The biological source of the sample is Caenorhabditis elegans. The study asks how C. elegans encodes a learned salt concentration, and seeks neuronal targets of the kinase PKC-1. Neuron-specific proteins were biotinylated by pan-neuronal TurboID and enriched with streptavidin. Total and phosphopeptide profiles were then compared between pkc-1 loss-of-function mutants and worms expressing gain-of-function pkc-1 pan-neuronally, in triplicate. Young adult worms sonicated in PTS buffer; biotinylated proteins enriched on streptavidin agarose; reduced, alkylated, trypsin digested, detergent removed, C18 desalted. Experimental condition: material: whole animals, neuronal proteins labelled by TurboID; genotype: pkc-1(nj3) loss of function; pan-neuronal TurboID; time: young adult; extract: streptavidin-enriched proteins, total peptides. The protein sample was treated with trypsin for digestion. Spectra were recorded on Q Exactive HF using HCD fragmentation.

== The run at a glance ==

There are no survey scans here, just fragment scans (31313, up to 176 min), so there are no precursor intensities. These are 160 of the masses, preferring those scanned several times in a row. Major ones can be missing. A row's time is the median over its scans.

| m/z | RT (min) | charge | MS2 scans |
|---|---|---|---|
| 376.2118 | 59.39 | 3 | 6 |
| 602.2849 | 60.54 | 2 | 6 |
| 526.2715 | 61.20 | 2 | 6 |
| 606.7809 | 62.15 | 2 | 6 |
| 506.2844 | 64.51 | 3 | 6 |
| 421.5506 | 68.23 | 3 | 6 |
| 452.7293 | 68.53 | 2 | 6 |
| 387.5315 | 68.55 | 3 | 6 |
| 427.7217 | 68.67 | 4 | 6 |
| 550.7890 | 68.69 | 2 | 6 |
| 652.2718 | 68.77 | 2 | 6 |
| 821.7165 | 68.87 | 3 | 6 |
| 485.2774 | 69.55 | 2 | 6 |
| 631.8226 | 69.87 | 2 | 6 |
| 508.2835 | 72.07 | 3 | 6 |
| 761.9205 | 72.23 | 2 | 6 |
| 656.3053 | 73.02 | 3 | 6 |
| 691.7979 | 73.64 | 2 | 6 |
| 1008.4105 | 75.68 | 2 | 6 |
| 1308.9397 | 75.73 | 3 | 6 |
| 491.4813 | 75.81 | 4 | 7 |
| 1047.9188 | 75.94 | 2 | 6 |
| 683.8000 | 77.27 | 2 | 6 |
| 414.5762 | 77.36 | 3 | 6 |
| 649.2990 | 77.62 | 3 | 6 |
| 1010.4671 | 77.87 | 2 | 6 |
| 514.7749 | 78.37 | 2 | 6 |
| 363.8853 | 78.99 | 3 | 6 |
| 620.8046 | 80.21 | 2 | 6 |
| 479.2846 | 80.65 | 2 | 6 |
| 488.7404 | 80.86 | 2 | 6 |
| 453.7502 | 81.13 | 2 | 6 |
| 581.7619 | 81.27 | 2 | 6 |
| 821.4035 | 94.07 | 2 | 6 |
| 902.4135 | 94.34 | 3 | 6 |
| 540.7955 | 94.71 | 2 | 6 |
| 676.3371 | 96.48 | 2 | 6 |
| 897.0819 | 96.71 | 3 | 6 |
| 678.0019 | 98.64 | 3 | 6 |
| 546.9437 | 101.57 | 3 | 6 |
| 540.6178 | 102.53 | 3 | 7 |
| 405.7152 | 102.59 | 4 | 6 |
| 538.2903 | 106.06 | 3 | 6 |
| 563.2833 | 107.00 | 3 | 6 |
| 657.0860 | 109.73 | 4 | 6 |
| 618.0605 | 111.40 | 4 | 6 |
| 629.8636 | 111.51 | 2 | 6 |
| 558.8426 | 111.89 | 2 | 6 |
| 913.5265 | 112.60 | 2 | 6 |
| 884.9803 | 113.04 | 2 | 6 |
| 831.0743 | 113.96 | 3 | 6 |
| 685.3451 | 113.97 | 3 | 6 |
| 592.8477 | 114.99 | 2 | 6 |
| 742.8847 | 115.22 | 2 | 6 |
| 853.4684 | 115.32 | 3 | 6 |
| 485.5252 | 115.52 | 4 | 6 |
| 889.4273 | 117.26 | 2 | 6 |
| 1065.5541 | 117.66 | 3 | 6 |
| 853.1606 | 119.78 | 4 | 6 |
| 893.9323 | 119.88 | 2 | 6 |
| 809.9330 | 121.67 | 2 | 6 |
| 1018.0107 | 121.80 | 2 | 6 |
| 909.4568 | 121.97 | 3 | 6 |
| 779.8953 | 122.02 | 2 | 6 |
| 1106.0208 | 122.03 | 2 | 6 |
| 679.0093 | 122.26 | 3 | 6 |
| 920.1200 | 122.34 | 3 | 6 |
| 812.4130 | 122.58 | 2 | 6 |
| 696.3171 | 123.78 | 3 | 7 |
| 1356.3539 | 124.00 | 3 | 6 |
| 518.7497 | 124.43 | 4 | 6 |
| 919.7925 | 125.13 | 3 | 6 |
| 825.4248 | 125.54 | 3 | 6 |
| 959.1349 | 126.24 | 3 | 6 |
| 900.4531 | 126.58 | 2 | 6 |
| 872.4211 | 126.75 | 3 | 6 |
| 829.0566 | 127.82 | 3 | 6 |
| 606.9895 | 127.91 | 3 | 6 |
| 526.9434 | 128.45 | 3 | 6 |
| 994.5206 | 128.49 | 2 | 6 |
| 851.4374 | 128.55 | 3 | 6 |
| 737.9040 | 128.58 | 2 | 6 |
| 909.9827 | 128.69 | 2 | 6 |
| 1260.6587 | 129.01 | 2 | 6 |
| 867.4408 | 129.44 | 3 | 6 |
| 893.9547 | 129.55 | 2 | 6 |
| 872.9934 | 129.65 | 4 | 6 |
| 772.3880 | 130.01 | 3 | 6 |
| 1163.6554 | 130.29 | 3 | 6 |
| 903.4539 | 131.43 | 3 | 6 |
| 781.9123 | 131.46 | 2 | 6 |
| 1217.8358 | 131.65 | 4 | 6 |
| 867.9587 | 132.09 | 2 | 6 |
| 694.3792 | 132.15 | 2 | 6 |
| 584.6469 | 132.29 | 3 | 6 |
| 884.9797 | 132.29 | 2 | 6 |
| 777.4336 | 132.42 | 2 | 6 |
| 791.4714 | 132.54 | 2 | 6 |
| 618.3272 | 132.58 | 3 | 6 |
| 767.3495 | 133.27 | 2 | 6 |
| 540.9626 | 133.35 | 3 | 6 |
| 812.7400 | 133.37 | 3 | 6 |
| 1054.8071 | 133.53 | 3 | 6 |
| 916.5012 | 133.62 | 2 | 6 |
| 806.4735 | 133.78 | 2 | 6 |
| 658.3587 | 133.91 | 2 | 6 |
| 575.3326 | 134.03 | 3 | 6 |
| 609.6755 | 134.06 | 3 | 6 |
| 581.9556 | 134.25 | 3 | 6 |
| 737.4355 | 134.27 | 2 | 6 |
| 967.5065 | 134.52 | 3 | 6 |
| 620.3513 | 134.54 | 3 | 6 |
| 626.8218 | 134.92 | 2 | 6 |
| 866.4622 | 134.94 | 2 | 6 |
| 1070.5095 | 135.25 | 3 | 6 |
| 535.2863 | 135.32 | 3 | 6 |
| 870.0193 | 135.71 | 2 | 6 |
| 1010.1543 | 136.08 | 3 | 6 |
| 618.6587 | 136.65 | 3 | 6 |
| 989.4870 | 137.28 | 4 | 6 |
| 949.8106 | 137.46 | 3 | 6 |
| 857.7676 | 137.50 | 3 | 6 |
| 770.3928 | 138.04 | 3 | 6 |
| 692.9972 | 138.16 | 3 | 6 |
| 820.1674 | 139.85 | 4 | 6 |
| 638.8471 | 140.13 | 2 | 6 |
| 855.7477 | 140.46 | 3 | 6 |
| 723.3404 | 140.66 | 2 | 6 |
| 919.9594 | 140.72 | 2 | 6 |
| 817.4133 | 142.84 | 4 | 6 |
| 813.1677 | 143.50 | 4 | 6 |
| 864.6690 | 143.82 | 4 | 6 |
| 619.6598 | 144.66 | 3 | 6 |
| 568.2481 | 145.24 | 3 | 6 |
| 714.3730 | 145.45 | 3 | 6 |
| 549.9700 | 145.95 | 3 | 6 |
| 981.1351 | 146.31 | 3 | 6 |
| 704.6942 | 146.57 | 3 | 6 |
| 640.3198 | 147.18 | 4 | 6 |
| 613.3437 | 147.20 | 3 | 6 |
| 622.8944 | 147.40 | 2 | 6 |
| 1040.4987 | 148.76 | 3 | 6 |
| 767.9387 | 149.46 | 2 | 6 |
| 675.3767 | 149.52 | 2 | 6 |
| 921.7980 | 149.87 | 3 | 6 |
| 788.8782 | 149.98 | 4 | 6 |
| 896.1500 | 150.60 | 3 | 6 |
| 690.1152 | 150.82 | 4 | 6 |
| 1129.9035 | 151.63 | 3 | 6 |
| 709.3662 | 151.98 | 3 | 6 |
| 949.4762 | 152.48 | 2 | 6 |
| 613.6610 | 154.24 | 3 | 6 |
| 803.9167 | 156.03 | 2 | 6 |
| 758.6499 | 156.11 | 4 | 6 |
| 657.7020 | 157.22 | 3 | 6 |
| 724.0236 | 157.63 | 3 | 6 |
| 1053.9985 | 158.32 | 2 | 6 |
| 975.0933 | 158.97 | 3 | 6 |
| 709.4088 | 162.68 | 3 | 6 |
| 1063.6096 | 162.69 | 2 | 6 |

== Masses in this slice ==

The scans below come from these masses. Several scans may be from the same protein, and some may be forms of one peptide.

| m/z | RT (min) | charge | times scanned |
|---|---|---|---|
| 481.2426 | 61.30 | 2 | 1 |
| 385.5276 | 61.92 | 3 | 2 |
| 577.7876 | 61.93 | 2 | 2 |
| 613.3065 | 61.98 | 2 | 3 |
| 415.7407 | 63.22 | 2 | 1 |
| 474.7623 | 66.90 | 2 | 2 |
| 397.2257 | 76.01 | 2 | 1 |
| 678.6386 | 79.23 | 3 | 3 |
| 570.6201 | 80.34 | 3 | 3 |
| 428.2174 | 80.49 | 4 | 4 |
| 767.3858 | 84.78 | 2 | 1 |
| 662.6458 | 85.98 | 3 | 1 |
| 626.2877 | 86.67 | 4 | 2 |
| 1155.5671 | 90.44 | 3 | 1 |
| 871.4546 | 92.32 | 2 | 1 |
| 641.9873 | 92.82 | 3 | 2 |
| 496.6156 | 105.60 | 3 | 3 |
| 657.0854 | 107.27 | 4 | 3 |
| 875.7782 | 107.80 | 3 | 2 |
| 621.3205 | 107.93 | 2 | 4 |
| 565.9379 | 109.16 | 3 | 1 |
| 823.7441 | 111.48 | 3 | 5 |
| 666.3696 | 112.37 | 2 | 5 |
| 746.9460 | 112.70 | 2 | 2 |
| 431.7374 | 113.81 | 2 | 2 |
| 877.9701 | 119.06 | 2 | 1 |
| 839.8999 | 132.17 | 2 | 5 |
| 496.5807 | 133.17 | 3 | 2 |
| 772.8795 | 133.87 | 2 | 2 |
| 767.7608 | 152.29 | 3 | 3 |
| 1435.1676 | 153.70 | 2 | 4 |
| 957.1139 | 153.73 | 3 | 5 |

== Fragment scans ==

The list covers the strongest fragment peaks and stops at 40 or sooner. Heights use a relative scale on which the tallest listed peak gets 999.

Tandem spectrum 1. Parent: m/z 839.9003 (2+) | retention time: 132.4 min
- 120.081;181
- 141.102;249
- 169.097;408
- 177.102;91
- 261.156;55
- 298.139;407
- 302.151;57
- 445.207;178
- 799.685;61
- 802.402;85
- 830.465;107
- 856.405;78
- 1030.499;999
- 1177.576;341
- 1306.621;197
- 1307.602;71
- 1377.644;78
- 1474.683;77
Interpreted peaks: imm F (120.08) | internal PA-CO (141.10) | internal PA (169.10) | a2 (177.10) | internal PAE (298.14) | b3 (302.15) | internal FPAE (445.21) | y6 (802.40) | y8 (1030.50) | y9 (1177.58) | y10 (1306.62) | y11 (1377.64) | y12 (1474.68)
Call: GFPAEFPMYLSYTR [90%]
Source protein: Casein kinase I isoform alpha (kin-19, P42168)

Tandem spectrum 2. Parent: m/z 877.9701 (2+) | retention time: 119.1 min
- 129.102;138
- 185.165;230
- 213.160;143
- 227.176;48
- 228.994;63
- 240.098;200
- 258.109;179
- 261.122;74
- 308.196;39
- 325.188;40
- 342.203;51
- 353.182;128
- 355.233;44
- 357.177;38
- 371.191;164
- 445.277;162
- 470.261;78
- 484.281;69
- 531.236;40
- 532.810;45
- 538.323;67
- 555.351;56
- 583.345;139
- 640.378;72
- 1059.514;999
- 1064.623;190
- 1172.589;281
Interpreted peaks: y1-H2O (129.10) | a2 (185.17) | b2 (213.16) | internal LL (227.18) | internal EQ-H2O (240.10) | internal EQ (258.11) | b3 (342.20) | internal EQL-H2O (353.18) | internal QLL (355.23) | internal VEQ (357.18) | internal EQL (371.19) | y4 (445.28) | b4 (470.26) | a5 (555.35) | b5 (583.35) | y9 (1059.51) | y10 (1172.59)
Call: LVEQLLPEC(+57.02)LDGLQK [90%]
Source protein: V-type proton ATPase subunit E (vha-8, Q95X44)

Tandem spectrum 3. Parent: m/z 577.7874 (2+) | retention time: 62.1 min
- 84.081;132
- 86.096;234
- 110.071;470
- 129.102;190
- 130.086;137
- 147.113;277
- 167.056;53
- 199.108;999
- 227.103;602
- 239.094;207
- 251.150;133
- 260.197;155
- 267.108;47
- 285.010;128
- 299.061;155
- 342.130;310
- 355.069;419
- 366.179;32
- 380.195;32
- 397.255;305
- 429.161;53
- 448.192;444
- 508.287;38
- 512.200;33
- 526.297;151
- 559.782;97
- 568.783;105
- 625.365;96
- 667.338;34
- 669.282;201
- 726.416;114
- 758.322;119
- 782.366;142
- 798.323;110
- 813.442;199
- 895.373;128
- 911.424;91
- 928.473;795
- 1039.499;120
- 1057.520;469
Interpreted peaks: imm K-NH3 (84.08) | imm L/I (86.10) | imm H (110.07) | y1-H2O (129.10) | y1-NH3 (130.09) | y1 (147.11) | a2 (199.11) | b2 (227.10) | internal HI (251.15) | y2 (260.20) | internal EH (267.11) | b3 (342.13) | internal VEH (366.18) | internal EHI (380.20) | y3 (397.26) | b4 (429.16) | b8 2+ (448.19) | y4-H2O (508.29) | b5-H2O (512.20) | y4 (526.30) | prec-H2O 2+ (568.78) | y5 (625.37) | y6 (726.42) | b7 (758.32) | y7 (813.44) | b8 (895.37) | y8 (928.47) | y9-H2O (1039.50) | y9 (1057.52)
Call: PEDSTVEHIK [99%]
Source protein: Methylcrotonoyl-CoA carboxylase subunit alpha, mitochondrial (mccc-1, O45430)

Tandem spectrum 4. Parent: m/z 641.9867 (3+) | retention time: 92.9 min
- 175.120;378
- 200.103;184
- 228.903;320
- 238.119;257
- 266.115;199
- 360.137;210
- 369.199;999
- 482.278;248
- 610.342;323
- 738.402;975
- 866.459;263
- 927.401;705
Interpreted peaks: y1 (175.12) | internal AQ (200.10) | y3 (369.20) | y5 (610.34) | y6 (738.40) | y7 (866.46) | b8-H2O (927.40)
Call: QTAQC(+57.02)LENLQQQLGHR [90%]
Source protein: Endophilin-A homolog (unc-57, B1V8A0)

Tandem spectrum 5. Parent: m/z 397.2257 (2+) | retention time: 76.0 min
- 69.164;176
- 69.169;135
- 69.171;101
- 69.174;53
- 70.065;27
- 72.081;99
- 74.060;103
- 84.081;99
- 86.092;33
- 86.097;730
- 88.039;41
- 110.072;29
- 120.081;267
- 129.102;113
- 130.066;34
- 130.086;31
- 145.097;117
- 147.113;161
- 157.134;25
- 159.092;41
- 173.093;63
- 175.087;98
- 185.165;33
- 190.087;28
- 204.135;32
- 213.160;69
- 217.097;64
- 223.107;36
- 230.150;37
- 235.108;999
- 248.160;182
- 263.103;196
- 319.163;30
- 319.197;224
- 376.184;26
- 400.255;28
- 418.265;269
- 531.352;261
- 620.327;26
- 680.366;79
Interpreted peaks: imm V (72.08) | imm T (74.06) | imm K-NH3 (84.08) | imm L/I (86.10) | a1 (88.04) | imm F (120.08) | y1-H2O (129.10) | y1-NH3 (130.09) | internal AT-CO (145.10) | y1 (147.11) | internal AT (173.09) | internal IV-CO (185.17) | internal IV (213.16) | y2-H2O (230.15) | a2 (235.11) | y2 (248.16) | b2 (263.10) | y3 (319.20) | b3 (376.18) | y4-H2O (400.26) | y4 (418.27) | y5 (531.35)
Call: DFIVATK [99%]
Source protein: Casein kinase I isoform alpha (kin-19, P42168)

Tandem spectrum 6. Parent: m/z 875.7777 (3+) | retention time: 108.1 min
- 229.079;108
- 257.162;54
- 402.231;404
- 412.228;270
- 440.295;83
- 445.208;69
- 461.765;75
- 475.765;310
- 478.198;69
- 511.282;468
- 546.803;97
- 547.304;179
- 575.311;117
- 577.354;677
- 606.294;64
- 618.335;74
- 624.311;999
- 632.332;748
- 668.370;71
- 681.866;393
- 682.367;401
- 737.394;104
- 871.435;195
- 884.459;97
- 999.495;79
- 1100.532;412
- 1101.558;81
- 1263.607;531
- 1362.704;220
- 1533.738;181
Interpreted peaks: y2-H2O (257.16) | b7 2+ (402.23) | y3 (412.23) | b4 (440.30) | internal PEFA (445.21) | b8 2+ (475.77) | b9 2+ (511.28) | b10 2+ (546.80) | b11 2+ (575.31) | b5 (577.35) | y5-H2O (606.29) | y5 (624.31) | b12 2+ (632.33) | b13 2+ (681.87) | b13 2+ 13C (682.37) | y6 (737.39) | b16 2+ (871.44) | y7 (884.46) | y8 (999.50) | y9 (1100.53) | y10 (1263.61) | b13 (1362.70) | y13 (1533.74)
Call: RVLAHPEFAAGNVYTDFIPDHQK [99%]
Source protein: Methylcrotonoyl-CoA carboxylase subunit alpha, mitochondrial (mccc-1, O45430)

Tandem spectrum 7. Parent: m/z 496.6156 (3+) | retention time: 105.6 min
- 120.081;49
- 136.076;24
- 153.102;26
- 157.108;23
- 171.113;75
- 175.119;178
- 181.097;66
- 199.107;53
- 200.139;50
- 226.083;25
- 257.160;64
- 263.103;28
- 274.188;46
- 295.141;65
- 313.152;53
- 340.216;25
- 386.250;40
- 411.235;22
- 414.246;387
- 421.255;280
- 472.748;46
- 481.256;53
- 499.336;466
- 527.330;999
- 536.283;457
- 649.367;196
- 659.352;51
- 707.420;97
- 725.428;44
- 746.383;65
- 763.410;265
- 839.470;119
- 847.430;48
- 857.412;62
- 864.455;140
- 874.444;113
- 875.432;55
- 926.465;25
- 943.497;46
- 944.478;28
Interpreted peaks: imm F (120.08) | y1-H2O (157.11) | internal GL (171.11) | y1 (175.12) | internal PT-H2O (181.10) | internal PT (199.11) | y2-NH3 (257.16) | internal DF (263.10) | y2 (274.19) | internal PTN-H2O (295.14) | internal PTN (313.15) | a4 (386.25) | b8-H2O 2+ (411.24) | b4 (414.25) | y3 (421.26) | y8-NH3 2+ (472.75) | y8 2+ (481.26) | a5 (499.34) | b5 (527.33) | y4 (536.28) | y5 (649.37) | b7-H2O (707.42) | b7 (725.43) | y6-NH3 (746.38) | y6 (763.41) | b8 (839.47) | y7-NH3 (847.43) | y7 (864.46) | y8-H2O (943.50) | y8-NH3 (944.48)
Call: RISGLPTNIDFVR [99%]
Source protein: Methylcrotonoyl-CoA carboxylase subunit alpha, mitochondrial (mccc-1, O45430)

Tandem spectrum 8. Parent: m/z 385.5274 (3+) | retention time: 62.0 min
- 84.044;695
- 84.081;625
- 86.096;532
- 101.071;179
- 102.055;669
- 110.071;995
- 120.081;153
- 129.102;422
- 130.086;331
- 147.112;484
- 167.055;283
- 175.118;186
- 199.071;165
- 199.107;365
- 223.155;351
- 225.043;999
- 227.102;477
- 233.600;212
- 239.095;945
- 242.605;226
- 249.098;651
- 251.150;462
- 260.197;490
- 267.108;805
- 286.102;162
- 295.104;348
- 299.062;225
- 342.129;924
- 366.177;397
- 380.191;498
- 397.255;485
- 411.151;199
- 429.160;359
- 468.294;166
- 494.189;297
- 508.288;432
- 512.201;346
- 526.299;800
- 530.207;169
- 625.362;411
The same neutral mass as scan 3, in a different charge state and at about the same time. The peaks in common include scan 3's b2, b3, b4, y1, y2, y3, y4 and y5.
Interpreted peaks: imm E-H2O (84.04) | imm K-NH3 (84.08) | imm L/I (86.10) | imm E (102.06) | imm H (110.07) | y1-H2O (129.10) | y1-NH3 (130.09) | y1 (147.11) | a2 (199.11) | internal HI-CO (223.16) | b2 (227.10) | internal EH-H2O (249.10) | internal HI (251.15) | y2 (260.20) | internal EH (267.11) | b3 (342.13) | internal VEH (366.18) | internal EHI (380.19) | y3 (397.26) | b4-H2O (411.15) | b4 (429.16) | y4-H2O (508.29) | b5-H2O (512.20) | y4 (526.30) | b5 (530.21) | y5 (625.36)
Call: PEDSTVEHIK [99%]
Source protein: Methylcrotonoyl-CoA carboxylase subunit alpha, mitochondrial (mccc-1, O45430)

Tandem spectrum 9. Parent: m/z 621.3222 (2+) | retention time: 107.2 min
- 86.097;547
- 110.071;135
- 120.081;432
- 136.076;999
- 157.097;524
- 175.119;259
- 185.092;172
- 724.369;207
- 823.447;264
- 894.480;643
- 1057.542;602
Interpreted peaks: imm L/I (86.10) | imm Y (136.08) | a2 (157.10) | y1 (175.12) | b2 (185.09) | y5 (724.37) | y6 (823.45) | y7 (894.48) | y8 (1057.54)
Call: SPYAVC(+57.02)YLIR [99%]
Source protein: Probable coatomer subunit gamma (copg-1, Q22498)

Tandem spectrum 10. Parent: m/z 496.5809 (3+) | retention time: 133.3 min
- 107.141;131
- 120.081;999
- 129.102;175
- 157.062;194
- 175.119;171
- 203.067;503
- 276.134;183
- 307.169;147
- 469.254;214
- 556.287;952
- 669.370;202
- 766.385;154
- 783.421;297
Interpreted peaks: imm F (120.08) | y1 (175.12) | b2 (203.07) | internal FQ (276.13) | y3 (469.25) | y4 (556.29) | y5 (669.37) | y6-NH3 (766.39) | y6 (783.42)
Call: SDAGVFQNLSFFR [99%]
Source protein: Methylcrotonoyl-CoA carboxylase subunit alpha, mitochondrial (mccc-1, O45430)

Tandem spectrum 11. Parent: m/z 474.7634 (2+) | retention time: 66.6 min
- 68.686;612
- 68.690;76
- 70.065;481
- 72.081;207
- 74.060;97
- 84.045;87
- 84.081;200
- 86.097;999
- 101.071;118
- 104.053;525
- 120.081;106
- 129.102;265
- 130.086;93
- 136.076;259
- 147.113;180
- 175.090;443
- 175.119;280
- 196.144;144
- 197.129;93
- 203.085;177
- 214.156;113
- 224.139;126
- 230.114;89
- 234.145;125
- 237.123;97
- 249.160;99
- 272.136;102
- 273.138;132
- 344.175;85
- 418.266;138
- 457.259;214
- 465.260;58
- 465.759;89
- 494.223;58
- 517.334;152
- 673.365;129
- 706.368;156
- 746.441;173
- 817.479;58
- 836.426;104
Interpreted peaks: imm V (72.08) | imm T (74.06) | imm Q-NH3 (84.05) | imm K-NH3 (84.08) | imm L/I (86.10) | imm Q (101.07) | imm M (104.05) | y1-H2O (129.10) | y1-NH3 (130.09) | y1 (147.11) | a2 (175.09) | b2 (203.09) | internal TQ (230.11) | y2 (234.15) | y4 (418.27) | prec-H2O 2+ (465.76) | y5 (517.33) | y7 (746.44) | y8 (817.48)
Call: MATQVALSK [99%]
Source protein: Endophilin-A homolog (unc-57, B1V8A0)

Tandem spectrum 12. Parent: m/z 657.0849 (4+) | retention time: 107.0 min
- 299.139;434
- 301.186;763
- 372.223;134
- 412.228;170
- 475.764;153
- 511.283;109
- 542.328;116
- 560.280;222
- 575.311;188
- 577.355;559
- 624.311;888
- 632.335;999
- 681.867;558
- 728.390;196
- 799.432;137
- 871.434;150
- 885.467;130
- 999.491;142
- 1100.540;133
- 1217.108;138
The same neutral mass as scan 6, at another charge. Recurring here: scan 6's b11 2+, b12 2+, b13 2+, b16 2+, y3, y5, y8 and y9.
Interpreted peaks: y3 (412.23) | b8 2+ (475.76) | b9 2+ (511.28) | b11 2+ (575.31) | b5 (577.36) | y5 (624.31) | b12 2+ (632.34) | b13 2+ (681.87) | b16 2+ (871.43) | y8 (999.49) | y9 (1100.54)
Call: RVLAHPEFAAGNVYTDFIPDHQK [99%]
Source protein: Methylcrotonoyl-CoA carboxylase subunit alpha, mitochondrial (mccc-1, O45430)

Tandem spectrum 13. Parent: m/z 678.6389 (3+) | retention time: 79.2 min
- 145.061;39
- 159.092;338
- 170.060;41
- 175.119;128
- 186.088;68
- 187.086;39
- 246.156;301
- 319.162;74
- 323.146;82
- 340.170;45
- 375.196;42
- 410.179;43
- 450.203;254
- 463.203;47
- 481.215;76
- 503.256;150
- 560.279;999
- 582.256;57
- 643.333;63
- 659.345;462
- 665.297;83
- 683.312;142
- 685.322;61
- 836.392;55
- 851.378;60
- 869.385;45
Interpreted peaks: none made
Call: no confident match

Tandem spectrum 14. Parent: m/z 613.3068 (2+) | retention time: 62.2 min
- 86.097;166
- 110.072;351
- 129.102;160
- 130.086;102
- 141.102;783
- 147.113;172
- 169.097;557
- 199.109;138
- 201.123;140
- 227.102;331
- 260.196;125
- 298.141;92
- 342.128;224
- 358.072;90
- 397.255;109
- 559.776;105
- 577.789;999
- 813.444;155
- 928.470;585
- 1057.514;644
Relative to scan 8, the neutral mass is about 71.04 Da heavier. The peaks in common include scan 8's y1, y2 and y3. Moved by the same mass: that scan's b2 to 298.14 (b3 here).
Interpreted peaks: imm L/I (86.10) | imm H (110.07) | y1-H2O (129.10) | y1-NH3 (130.09) | a2 (141.10) | y1 (147.11) | b2 (169.10) | internal PE-CO (199.11) | internal TV (201.12) | internal PE (227.10) | y2 (260.20) | b3 (298.14) | internal PED (342.13) | y3 (397.26) | y10 2+ (577.79) | y7 (813.44) | y8 (928.47) | y9 (1057.51)
Call: APEDSTVEHIK [99%]
Source protein: Methylcrotonoyl-CoA carboxylase subunit alpha, mitochondrial (mccc-1, O45430)

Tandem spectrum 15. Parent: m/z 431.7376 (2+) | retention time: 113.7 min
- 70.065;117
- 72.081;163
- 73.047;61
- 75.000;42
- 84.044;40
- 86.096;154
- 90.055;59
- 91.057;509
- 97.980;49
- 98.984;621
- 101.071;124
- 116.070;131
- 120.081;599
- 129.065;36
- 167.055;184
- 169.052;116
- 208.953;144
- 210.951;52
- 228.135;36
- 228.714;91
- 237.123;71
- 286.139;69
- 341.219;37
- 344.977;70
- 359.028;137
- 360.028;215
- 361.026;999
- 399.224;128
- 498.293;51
Interpreted peaks: imm V (72.08) | imm Q-NH3 (84.04) | imm L/I (86.10) | y1 (90.06) | imm Q (101.07) | imm F (120.08) | y2 (237.12) | b3 (286.14) | internal LVQ (341.22) | b4 (399.22) | b5 (498.29)
Call: N(+0.98)AVLVQFA [80%]
Source protein: Methylcrotonoyl-CoA carboxylase subunit alpha, mitochondrial (mccc-1, O45430), if the peptide is right

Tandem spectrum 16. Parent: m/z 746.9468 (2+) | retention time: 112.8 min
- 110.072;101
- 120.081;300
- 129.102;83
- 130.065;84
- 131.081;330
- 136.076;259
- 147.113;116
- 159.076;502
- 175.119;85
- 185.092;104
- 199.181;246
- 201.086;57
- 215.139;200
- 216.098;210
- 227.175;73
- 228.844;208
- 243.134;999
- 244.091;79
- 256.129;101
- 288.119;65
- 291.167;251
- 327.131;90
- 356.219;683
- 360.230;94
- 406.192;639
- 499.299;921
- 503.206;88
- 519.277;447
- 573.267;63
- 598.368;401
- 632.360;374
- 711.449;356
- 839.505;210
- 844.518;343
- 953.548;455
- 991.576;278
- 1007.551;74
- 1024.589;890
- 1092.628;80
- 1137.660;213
Interpreted peaks: y1 (175.12) | internal LI-CO (199.18) | a2 (215.14) | internal LI (227.18) | b2 (243.13) | b3 (356.22) | y4 (499.30) | y5 (598.37) | y6 (711.45) | y7 (839.51) | y8 (953.55) | y9-NH3 (1007.55) | y9 (1024.59) | y10 (1137.66)
Call: LELIANQIVPQVR [99%]
Source protein: V-type proton ATPase subunit E (vha-8, Q95X44)

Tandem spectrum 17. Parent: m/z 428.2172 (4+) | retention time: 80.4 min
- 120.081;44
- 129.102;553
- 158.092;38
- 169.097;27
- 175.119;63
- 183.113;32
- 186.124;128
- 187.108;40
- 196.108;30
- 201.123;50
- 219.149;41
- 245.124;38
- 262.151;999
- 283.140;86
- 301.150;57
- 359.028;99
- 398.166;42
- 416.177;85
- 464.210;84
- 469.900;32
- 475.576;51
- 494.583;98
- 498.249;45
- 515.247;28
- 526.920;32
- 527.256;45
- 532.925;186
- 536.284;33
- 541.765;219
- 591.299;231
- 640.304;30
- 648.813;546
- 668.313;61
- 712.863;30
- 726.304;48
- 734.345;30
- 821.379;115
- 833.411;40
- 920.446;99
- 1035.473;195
Interpreted peaks: imm F (120.08) | y1-NH3 (158.09) | internal VS-H2O (169.10) | y1 (175.12) | internal GK (186.12) | internal VS (187.11) | a2 (201.12) | y2-NH3 (245.12) | y2 (262.15) | internal DGK (301.15) | internal DGKD (416.18) | y4 (464.21) | y12 3+ (475.58) | y13 3+ (494.58) | y8 2+ (498.25) | y14 3+ (532.93) | y9 2+ (541.77) | y10 2+ (591.30) | y11-NH3 2+ (640.30) | y11 2+ (648.81) | y12 2+ (712.86) | y6 (726.30)
Call: IDGKDVSIRFDSDSR [99%]
Source protein: Methylcrotonoyl-CoA carboxylase subunit alpha, mitochondrial (mccc-1, O45430)

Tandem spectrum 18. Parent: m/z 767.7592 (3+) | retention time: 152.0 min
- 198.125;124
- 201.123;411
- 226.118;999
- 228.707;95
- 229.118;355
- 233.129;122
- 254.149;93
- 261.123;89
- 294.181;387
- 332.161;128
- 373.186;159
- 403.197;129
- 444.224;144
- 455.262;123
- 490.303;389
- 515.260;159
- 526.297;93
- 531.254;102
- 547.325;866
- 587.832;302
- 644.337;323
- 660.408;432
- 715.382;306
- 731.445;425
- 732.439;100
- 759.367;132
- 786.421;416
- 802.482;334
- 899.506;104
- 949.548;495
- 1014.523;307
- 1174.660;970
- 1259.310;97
Interpreted peaks: internal PQ-CO (198.13) | a2 (201.12) | internal PQ (226.12) | b2 (229.12) | internal PY-CO (233.13) | internal GPV (254.15) | internal PY (261.12) | y2 (294.18) | internal PYA (332.16) | internal PQF (373.19) | internal PYAA (403.20) | internal PQFA (444.22) | y4 (490.30) | internal PQFAA (515.26) | internal PYAAQ (531.25) | y5 (547.33) | y11 2+ (587.83) | internal PYAAQL (644.34) | y6 (660.41) | y7 (731.45) | b7 (759.37) | y8 (802.48) | y9 (949.55) | b10 (1014.52) | y11 (1174.66)
Call: VEPYAAQLAAIPQFAALGPVFK [99%]
Source protein: Probable coatomer subunit gamma (copg-1, Q22498)

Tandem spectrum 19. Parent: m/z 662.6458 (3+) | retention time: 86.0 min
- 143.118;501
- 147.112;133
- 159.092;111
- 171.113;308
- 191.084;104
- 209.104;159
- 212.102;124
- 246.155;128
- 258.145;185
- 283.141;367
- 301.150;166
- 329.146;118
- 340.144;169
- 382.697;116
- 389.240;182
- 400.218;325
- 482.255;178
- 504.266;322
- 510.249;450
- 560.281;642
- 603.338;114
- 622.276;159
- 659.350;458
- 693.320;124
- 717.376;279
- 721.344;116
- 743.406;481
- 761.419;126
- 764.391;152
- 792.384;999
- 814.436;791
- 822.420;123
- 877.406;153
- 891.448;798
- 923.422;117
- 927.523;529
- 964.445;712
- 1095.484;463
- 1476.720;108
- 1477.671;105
Interpreted peaks: a2 (143.12) | y1 (147.11) | b2 (171.11) | internal AH (209.10) | internal PN (212.10) | y2-H2O (258.15) | internal PNA (283.14) | internal NVD (329.15) | internal MAH (340.14) | y3 (389.24) | a5 (482.26) | y4 (504.27) | b5 (510.25) | y5 (603.34) | y6 (717.38) | b7 (721.34) | a8 (764.39) | b8 (792.38) | y7 (877.41) | b9 (891.45) | y8 (964.45) | y9 (1095.48)
Call: VAMAHPNAVMSC(+57.02)NVDLEK [99%]
Source protein: Probable coatomer subunit gamma (copg-1, Q22498)

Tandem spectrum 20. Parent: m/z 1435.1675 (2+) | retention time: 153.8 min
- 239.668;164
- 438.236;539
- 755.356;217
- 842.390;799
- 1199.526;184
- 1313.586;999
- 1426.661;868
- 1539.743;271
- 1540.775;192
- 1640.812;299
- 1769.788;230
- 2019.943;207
Interpreted peaks: y4 (438.24) | y7 (755.36) | y8 (842.39) | y12 (1313.59) | y13 (1426.66) | y14 (1539.74) | y15 (1640.81) | y18 (2019.94)
Call: LTVSYDGNSYETLLNDIESTTDGSFK [90%]
Source protein: Methylcrotonoyl-CoA carboxylase subunit alpha, mitochondrial (mccc-1, O45430)

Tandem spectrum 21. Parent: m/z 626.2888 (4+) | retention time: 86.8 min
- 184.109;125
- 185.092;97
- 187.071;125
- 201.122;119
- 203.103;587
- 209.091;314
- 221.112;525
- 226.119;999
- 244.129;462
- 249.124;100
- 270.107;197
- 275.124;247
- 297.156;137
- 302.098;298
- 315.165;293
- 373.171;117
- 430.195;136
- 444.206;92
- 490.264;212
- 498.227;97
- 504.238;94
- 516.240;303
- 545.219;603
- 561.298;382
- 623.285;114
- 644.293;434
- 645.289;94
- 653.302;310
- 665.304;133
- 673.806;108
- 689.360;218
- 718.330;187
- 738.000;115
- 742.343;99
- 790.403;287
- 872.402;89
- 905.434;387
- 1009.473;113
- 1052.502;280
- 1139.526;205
Interpreted peaks: none made
Call: not identified
Several fragments fit a peptide of similar m/z: LSFDTQASIDR, charge 2, m/z 626.81; its peaks: b2 (201.12) | y4 (490.26) | y5 (561.30) | y6 (689.36) | y7 (790.40) | y8 (905.43) | y9 (1052.50) | y10 (1139.53)

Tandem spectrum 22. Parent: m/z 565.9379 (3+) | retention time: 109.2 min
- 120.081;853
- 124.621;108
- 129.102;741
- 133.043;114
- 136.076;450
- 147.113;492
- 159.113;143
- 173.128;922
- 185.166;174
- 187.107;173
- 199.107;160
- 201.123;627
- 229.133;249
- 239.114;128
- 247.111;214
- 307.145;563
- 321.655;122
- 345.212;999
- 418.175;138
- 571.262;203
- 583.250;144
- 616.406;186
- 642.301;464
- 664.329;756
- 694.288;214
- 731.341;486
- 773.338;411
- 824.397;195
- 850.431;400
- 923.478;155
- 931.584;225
Interpreted peaks: imm F (120.08) | y1-H2O (129.10) | imm C(cam) (133.04) | y1 (147.11) | b2 (239.11) | y2 (307.15) | b6 2+ (321.66) | y3-H2O (418.18) | b5 (571.26) | y4 (583.25) | b6 (642.30) | y5-NH3 (694.29) | b7 (773.34) | y6 (824.40) | y7 (923.48)
Call: HTFANAMVLQFEC(+57.02)K [99%]
Source protein: Probable coatomer subunit gamma (copg-1, Q22498)

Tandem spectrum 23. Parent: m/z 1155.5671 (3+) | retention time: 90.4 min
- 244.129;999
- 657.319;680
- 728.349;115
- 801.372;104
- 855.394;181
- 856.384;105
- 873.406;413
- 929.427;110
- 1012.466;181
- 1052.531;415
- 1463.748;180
Interpreted peaks: y2 (244.13) | y7 (657.32) | y8 (728.35) | b9-H2O (855.39) | b9-NH3 (856.38) | b9 (873.41) | y12 (1052.53) | y17 (1463.75)
Call: AQQSQSSGVPGTNTTTQGATVPSAGVPAGVAPGGTTPQ [60%]
Source protein: Casein kinase I isoform alpha (kin-19, P42168), if the peptide is right

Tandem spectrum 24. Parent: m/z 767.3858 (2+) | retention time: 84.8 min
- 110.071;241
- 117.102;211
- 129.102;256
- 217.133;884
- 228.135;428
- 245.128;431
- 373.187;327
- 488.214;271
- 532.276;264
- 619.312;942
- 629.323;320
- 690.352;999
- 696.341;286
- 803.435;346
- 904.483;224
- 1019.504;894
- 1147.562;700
Interpreted peaks: internal PF-CO (217.13) | internal PF (245.13) | internal PFQ (373.19) | internal PFQD (488.21) | y5 (532.28) | y6 (619.31) | y7 (690.35) | y13 2+ (696.34) | y8 (803.44) | y9 (904.48) | y10 (1019.50) | y11 (1147.56)
Call: AAPFQDTLASGTQAR [99%]
Source protein: Nucleolar GTP-binding protein 2 (ngp-1, Q9XXN4)

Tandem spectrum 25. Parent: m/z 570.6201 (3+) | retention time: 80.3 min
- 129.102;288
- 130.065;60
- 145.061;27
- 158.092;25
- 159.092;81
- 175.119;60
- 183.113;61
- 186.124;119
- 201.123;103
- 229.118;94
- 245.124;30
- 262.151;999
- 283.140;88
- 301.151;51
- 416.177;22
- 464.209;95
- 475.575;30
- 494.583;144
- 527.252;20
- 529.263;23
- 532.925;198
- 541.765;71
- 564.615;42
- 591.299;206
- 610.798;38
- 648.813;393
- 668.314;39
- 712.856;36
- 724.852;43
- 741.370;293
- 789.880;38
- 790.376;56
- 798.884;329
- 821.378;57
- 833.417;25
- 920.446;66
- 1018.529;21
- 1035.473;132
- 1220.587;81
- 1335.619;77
The same neutral mass as scan 17, at another charge and at about the same time. Recurring here: scan 17's y4, y9 2+, y10 2+, y11 2+, y12 2+, y12 3+, y13 3+ and y14 3+.
Interpreted peaks: y1-NH3 (158.09) | y1 (175.12) | internal GK (186.12) | a2 (201.12) | b2 (229.12) | y2-NH3 (245.12) | y2 (262.15) | internal DGK (301.15) | internal DGKD (416.18) | y4 (464.21) | y12 3+ (475.58) | y13 3+ (494.58) | b5 (529.26) | y14 3+ (532.93) | y9 2+ (541.77) | prec-H2O 3+ (564.62) | y10 2+ (591.30) | y11 2+ (648.81) | y12 2+ (712.86) | b13 2+ (724.85) | y13 2+ (741.37) | y14-H2O 2+ (789.88) | y14-NH3 2+ (790.38) | y14 2+ (798.88)
Call: IDGKDVSIRFDSDSR [99%]
Source protein: Methylcrotonoyl-CoA carboxylase subunit alpha, mitochondrial (mccc-1, O45430)

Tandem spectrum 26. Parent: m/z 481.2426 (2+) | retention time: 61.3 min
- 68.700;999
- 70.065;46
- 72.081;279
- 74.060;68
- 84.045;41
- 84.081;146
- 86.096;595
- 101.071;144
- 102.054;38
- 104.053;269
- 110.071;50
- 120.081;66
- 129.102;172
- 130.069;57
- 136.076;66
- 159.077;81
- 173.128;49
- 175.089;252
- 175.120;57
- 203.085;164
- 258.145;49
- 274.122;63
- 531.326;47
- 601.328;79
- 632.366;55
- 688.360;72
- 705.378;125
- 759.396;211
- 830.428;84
Interpreted peaks: imm P (70.07) | imm V (72.08) | imm T (74.06) | imm E-H2O (84.05) | imm E (102.05) | imm M (104.05) | a2 (175.09) | y1 (175.12) | b2 (203.09) | b3 (274.12) | y5 (601.33) | y6 (688.36) | y7 (759.40) | y8 (830.43)
Call: MAASPETVR [99%]
Source protein: Peptidase M3A/M3B catalytic domain-containing protein (eelo-2, O62512)

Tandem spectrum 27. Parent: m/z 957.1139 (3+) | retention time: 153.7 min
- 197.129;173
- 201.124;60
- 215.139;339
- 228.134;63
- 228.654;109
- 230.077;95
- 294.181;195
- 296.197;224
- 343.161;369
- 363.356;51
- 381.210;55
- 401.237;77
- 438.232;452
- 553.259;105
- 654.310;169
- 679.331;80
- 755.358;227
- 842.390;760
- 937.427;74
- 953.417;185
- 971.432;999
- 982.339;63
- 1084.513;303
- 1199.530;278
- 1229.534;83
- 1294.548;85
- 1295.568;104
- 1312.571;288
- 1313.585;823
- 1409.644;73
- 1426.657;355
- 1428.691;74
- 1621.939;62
The same neutral mass as scan 20, at another charge and at about the same time. The peaks in common include that scan's y4, y7, y8, y12 and y13.
Interpreted peaks: b2-H2O (197.13) | internal TV (201.12) | b2 (215.14) | internal LN (228.13) | internal ND (230.08) | y2 (294.18) | b3-H2O (296.20) | internal LND (343.16) | y3 (381.21) | b4 (401.24) | y4 (438.23) | y5 (553.26) | y6 (654.31) | b6 (679.33) | y7 (755.36) | y8 (842.39) | b9 (937.43) | y9-H2O (953.42) | y9 (971.43) | y10 (1084.51) | b11 (1229.53) | y12-H2O (1295.57) | b12-H2O (1312.57) | y12 (1313.59) | y13-NH3 (1409.64) | y13 (1426.66)
Call: LTVSYDGNSYETLLNDIESTTDGSFK [99%]
Source protein: Methylcrotonoyl-CoA carboxylase subunit alpha, mitochondrial (mccc-1, O45430)

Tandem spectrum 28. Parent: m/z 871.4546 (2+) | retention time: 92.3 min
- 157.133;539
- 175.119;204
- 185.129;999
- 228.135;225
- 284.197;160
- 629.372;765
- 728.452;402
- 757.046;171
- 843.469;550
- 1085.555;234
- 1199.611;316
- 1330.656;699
Interpreted peaks: a2 (157.13) | y1 (175.12) | b2 (185.13) | internal VQ (228.14) | b3 (284.20) | y6 (629.37) | y7 (728.45) | y8 (843.47) | y10 (1085.56) | y11 (1199.61) | y12 (1330.66)
Call: AIVQMNNQDVGGQLVR [99%]
Source protein: Cytotoxic granule-associated RNA binding protein tiar-1 (tiar-1, Q95QV8)

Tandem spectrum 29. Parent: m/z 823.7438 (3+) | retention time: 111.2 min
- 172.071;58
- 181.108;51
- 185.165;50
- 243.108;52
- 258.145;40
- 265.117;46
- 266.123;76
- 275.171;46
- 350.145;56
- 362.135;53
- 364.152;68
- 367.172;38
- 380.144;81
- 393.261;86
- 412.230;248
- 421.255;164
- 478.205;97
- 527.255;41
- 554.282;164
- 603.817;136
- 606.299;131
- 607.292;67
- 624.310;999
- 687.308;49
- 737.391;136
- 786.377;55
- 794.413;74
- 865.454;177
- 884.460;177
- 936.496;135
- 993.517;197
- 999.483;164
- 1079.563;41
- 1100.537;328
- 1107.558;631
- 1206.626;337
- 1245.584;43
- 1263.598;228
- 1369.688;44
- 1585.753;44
Relative to scan 12, the neutral mass is about 156.10 Da lighter. The peaks in common include that scan's y3, y5, y8 and y9. Shifted by that mass, divided by the ion's charge: that scan's b5 to 421.26 (b4 here), b12 2+ to 554.28 (b11 2+ here), b13 2+ to 603.82 (b12 2+ here).
Interpreted peaks: internal GN (172.07) | a2 (185.17) | internal AGN (243.11) | y2-NH3 (258.15) | internal YT (265.12) | internal HQ (266.12) | y2 (275.17) | internal PDH (350.15) | internal YTD-H2O (362.14) | internal TDF (364.15) | internal YTD (380.14) | a4 (393.26) | y3 (412.23) | b4 (421.26) | internal PDHQ (478.21) | y4 (527.26) | b11 2+ (554.28) | b12 2+ (603.82) | y5-H2O (606.30) | y5 (624.31) | y6 (737.39) | b7 (794.41) | b8 (865.45) | y7 (884.46) | b9 (936.50) | b10 (993.52) | y8 (999.48) | a11 (1079.56) | y9 (1100.54) | b11 (1107.56) | b12 (1206.63) | y10-H2O (1245.58) | y10 (1263.60) | b13 (1369.69) | b15 (1585.75)
Call: VLAHPEFAAGNVYTDFIPDHQK [99%]
Source protein: Methylcrotonoyl-CoA carboxylase subunit alpha, mitochondrial (mccc-1, O45430)

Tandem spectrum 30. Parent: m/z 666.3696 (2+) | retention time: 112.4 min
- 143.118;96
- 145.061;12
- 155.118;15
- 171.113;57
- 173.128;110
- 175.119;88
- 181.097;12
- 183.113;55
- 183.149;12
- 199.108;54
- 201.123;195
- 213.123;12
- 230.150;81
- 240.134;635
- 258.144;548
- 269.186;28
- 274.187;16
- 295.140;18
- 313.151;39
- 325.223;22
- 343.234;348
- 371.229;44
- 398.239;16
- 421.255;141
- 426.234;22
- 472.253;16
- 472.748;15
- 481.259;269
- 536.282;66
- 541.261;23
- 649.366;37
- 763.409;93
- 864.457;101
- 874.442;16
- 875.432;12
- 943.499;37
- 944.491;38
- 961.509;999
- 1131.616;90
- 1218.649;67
Relative to scan 7, the neutral mass is about 156.10 Da lighter. Recurring here: that scan's y1, y2, y3, y4, y5, y6, y7 and y8 2+. Shifted by that mass: scan 7's b4 to 258.14 (b3 here), b5 to 371.23 (b4 here).
Interpreted peaks: internal GL-CO (143.12) | internal SG (145.06) | internal GL (171.11) | a2 (173.13) | y1 (175.12) | internal PT-H2O (181.10) | b2-H2O (183.11) | internal PT (199.11) | b2 (201.12) | a3 (230.15) | b3-H2O (240.13) | b3 (258.14) | y2 (274.19) | internal PTN-H2O (295.14) | internal PTN (313.15) | a4 (343.23) | b4 (371.23) | y3 (421.26) | internal LPTN (426.23) | y8-H2O 2+ (472.25) | y8-NH3 2+ (472.75) | y8 2+ (481.26) | y4 (536.28) | internal PTNID (541.26) | y5 (649.37) | y6 (763.41) | y7 (864.46) | y8-H2O (943.50) | y8-NH3 (944.49) | y8 (961.51) | y10 (1131.62) | y11 (1218.65)
Call: ISGLPTNIDFVR [99%]
Source protein: Methylcrotonoyl-CoA carboxylase subunit alpha, mitochondrial (mccc-1, O45430)

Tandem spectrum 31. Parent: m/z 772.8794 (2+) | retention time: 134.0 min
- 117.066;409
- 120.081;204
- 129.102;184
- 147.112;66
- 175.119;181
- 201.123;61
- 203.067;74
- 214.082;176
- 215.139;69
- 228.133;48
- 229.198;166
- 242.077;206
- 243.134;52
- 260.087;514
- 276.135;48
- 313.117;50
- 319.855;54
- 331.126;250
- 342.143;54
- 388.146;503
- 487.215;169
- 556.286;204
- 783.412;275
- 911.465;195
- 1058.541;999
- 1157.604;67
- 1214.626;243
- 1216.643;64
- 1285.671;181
Compared with scan 10, this peptide measures about 57.02 Da heavier. The peaks in common include that scan's y1, y4 and y6. Shifted by that mass: that scan's b2 to 260.09.
Interpreted peaks: a1 (117.07) | imm F (120.08) | y1 (175.12) | internal LS (201.12) | internal NL (228.13) | b2-H2O (242.08) | b2 (260.09) | internal FQ (276.14) | b3-H2O (313.12) | b3 (331.13) | b4 (388.15) | b5 (487.22) | y4 (556.29) | y6 (783.41) | y7 (911.47) | y8 (1058.54) | y9 (1157.60) | y10 (1214.63) | y11 (1285.67)
Call: (+57.02)-SDAGVFQNLSFFR [70%]
Source protein: Methylcrotonoyl-CoA carboxylase subunit alpha, mitochondrial (mccc-1, O45430), if the peptide is right

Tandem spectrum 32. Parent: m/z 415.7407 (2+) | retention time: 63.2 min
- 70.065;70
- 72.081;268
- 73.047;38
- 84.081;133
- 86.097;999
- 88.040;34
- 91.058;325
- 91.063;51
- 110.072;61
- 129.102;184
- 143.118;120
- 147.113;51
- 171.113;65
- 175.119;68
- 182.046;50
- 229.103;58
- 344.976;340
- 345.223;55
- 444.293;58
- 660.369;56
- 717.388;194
Interpreted peaks: imm V (72.08) | imm L/I (86.10) | a2 (143.12) | b2 (171.11) | y1 (175.12) | y3 (345.22) | y4 (444.29) | y6 (660.37) | y7 (717.39)
Call: IGSEVAVR [99%]
Source protein: D-3-phosphoglycerate dehydrogenase (phdh-1, O17626)

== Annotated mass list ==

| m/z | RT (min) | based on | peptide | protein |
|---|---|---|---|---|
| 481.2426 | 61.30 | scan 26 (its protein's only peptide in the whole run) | MAASPETVR | eelo-2 (rests on one peptide) |
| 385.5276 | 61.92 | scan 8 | PEDSTVEHIK | mccc-1 |
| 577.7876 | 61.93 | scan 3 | PEDSTVEHIK | mccc-1 |
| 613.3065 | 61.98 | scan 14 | APEDSTVEHIK | mccc-1 |
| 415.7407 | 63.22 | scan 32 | IGSEVAVR | phdh-1 |
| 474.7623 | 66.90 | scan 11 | MATQVALSK | unc-57 |
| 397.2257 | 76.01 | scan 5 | DFIVATK | kin-19 |
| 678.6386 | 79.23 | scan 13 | not assigned | - |
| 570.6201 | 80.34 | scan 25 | IDGKDVSIRFDSDSR | mccc-1 |
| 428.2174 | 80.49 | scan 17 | IDGKDVSIRFDSDSR | mccc-1 |
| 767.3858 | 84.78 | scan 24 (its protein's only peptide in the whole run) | AAPFQDTLASGTQAR | ngp-1 (rests on one peptide) |
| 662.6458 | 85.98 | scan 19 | VAMAHPNAVMSC(+57.02)NVDLEK | copg-1 |
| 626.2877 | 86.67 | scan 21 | not assigned | - |
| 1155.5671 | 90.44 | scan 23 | AQQSQSSGVPGTNTTTQGATVPSAGVPAGVAPGGTTPQ (uncertain) | kin-19, if the peptide is right |
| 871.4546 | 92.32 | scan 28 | AIVQMNNQDVGGQLVR | tiar-1 |
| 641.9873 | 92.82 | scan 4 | QTAQC(+57.02)LENLQQQLGHR | unc-57 |
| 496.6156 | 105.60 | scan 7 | RISGLPTNIDFVR | mccc-1 |
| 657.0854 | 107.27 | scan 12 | RVLAHPEFAAGNVYTDFIPDHQK | mccc-1 |
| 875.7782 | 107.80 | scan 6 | RVLAHPEFAAGNVYTDFIPDHQK | mccc-1 |
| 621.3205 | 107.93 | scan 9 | SPYAVC(+57.02)YLIR | copg-1 |
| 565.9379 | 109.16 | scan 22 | HTFANAMVLQFEC(+57.02)K | copg-1 |
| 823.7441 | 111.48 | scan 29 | VLAHPEFAAGNVYTDFIPDHQK | mccc-1 |
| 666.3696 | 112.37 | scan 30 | ISGLPTNIDFVR | mccc-1 |
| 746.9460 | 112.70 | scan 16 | LELIANQIVPQVR | vha-8 |
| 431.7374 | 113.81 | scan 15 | N(+0.98)AVLVQFA (uncertain) | mccc-1, if the peptide is right |
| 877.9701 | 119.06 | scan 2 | LVEQLLPEC(+57.02)LDGLQK | vha-8 |
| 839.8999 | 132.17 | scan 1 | GFPAEFPMYLSYTR | kin-19 |
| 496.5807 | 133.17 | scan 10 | SDAGVFQNLSFFR | mccc-1 |
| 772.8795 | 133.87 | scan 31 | (+57.02)-SDAGVFQNLSFFR (uncertain) | mccc-1, if the peptide is right |
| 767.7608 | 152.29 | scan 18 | VEPYAAQLAAIPQFAALGPVFK | copg-1 |
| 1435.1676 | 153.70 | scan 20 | LTVSYDGNSYETLLNDIESTTDGSFK | mccc-1 |
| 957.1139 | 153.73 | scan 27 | LTVSYDGNSYETLLNDIESTTDGSFK | mccc-1 |

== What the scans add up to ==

- Scans 1 and 5: 2 peptides of Casein kinase I isoform alpha (kin-19, P42168). These scans cover residues 9-15 and 250-263 of its 341 residues. Scan 23 may belong here too.
- Scans 2 and 16: 2 peptides of V-type proton ATPase subunit E (vha-8, Q95X44). These scans cover residues 143-157 and 200-212 of its 226 residues.
- Scans 3, 6, 7, 8, 10, 12, 14, 17, 20, 25, 27, 29 and 30: 9 peptides of Methylcrotonoyl-CoA carboxylase subunit alpha, mitochondrial (mccc-1, O45430). These scans cover residues 427-462, 490-502, 513-553 and 644-654 of its 671 residues. Scans 15 and 31 may belong here too.
- Scans 4 and 11: 2 peptides of Endophilin-A homolog (unc-57, B1V8A0). These scans cover residues 68-76 and 226-241 of its 381 residues.
- Scans 9, 18, 19 and 22: 4 peptides of Probable coatomer subunit gamma (copg-1, Q22498). These scans cover residues 221-230, 309-326, 604-625 and 646-659 of its 870 residues.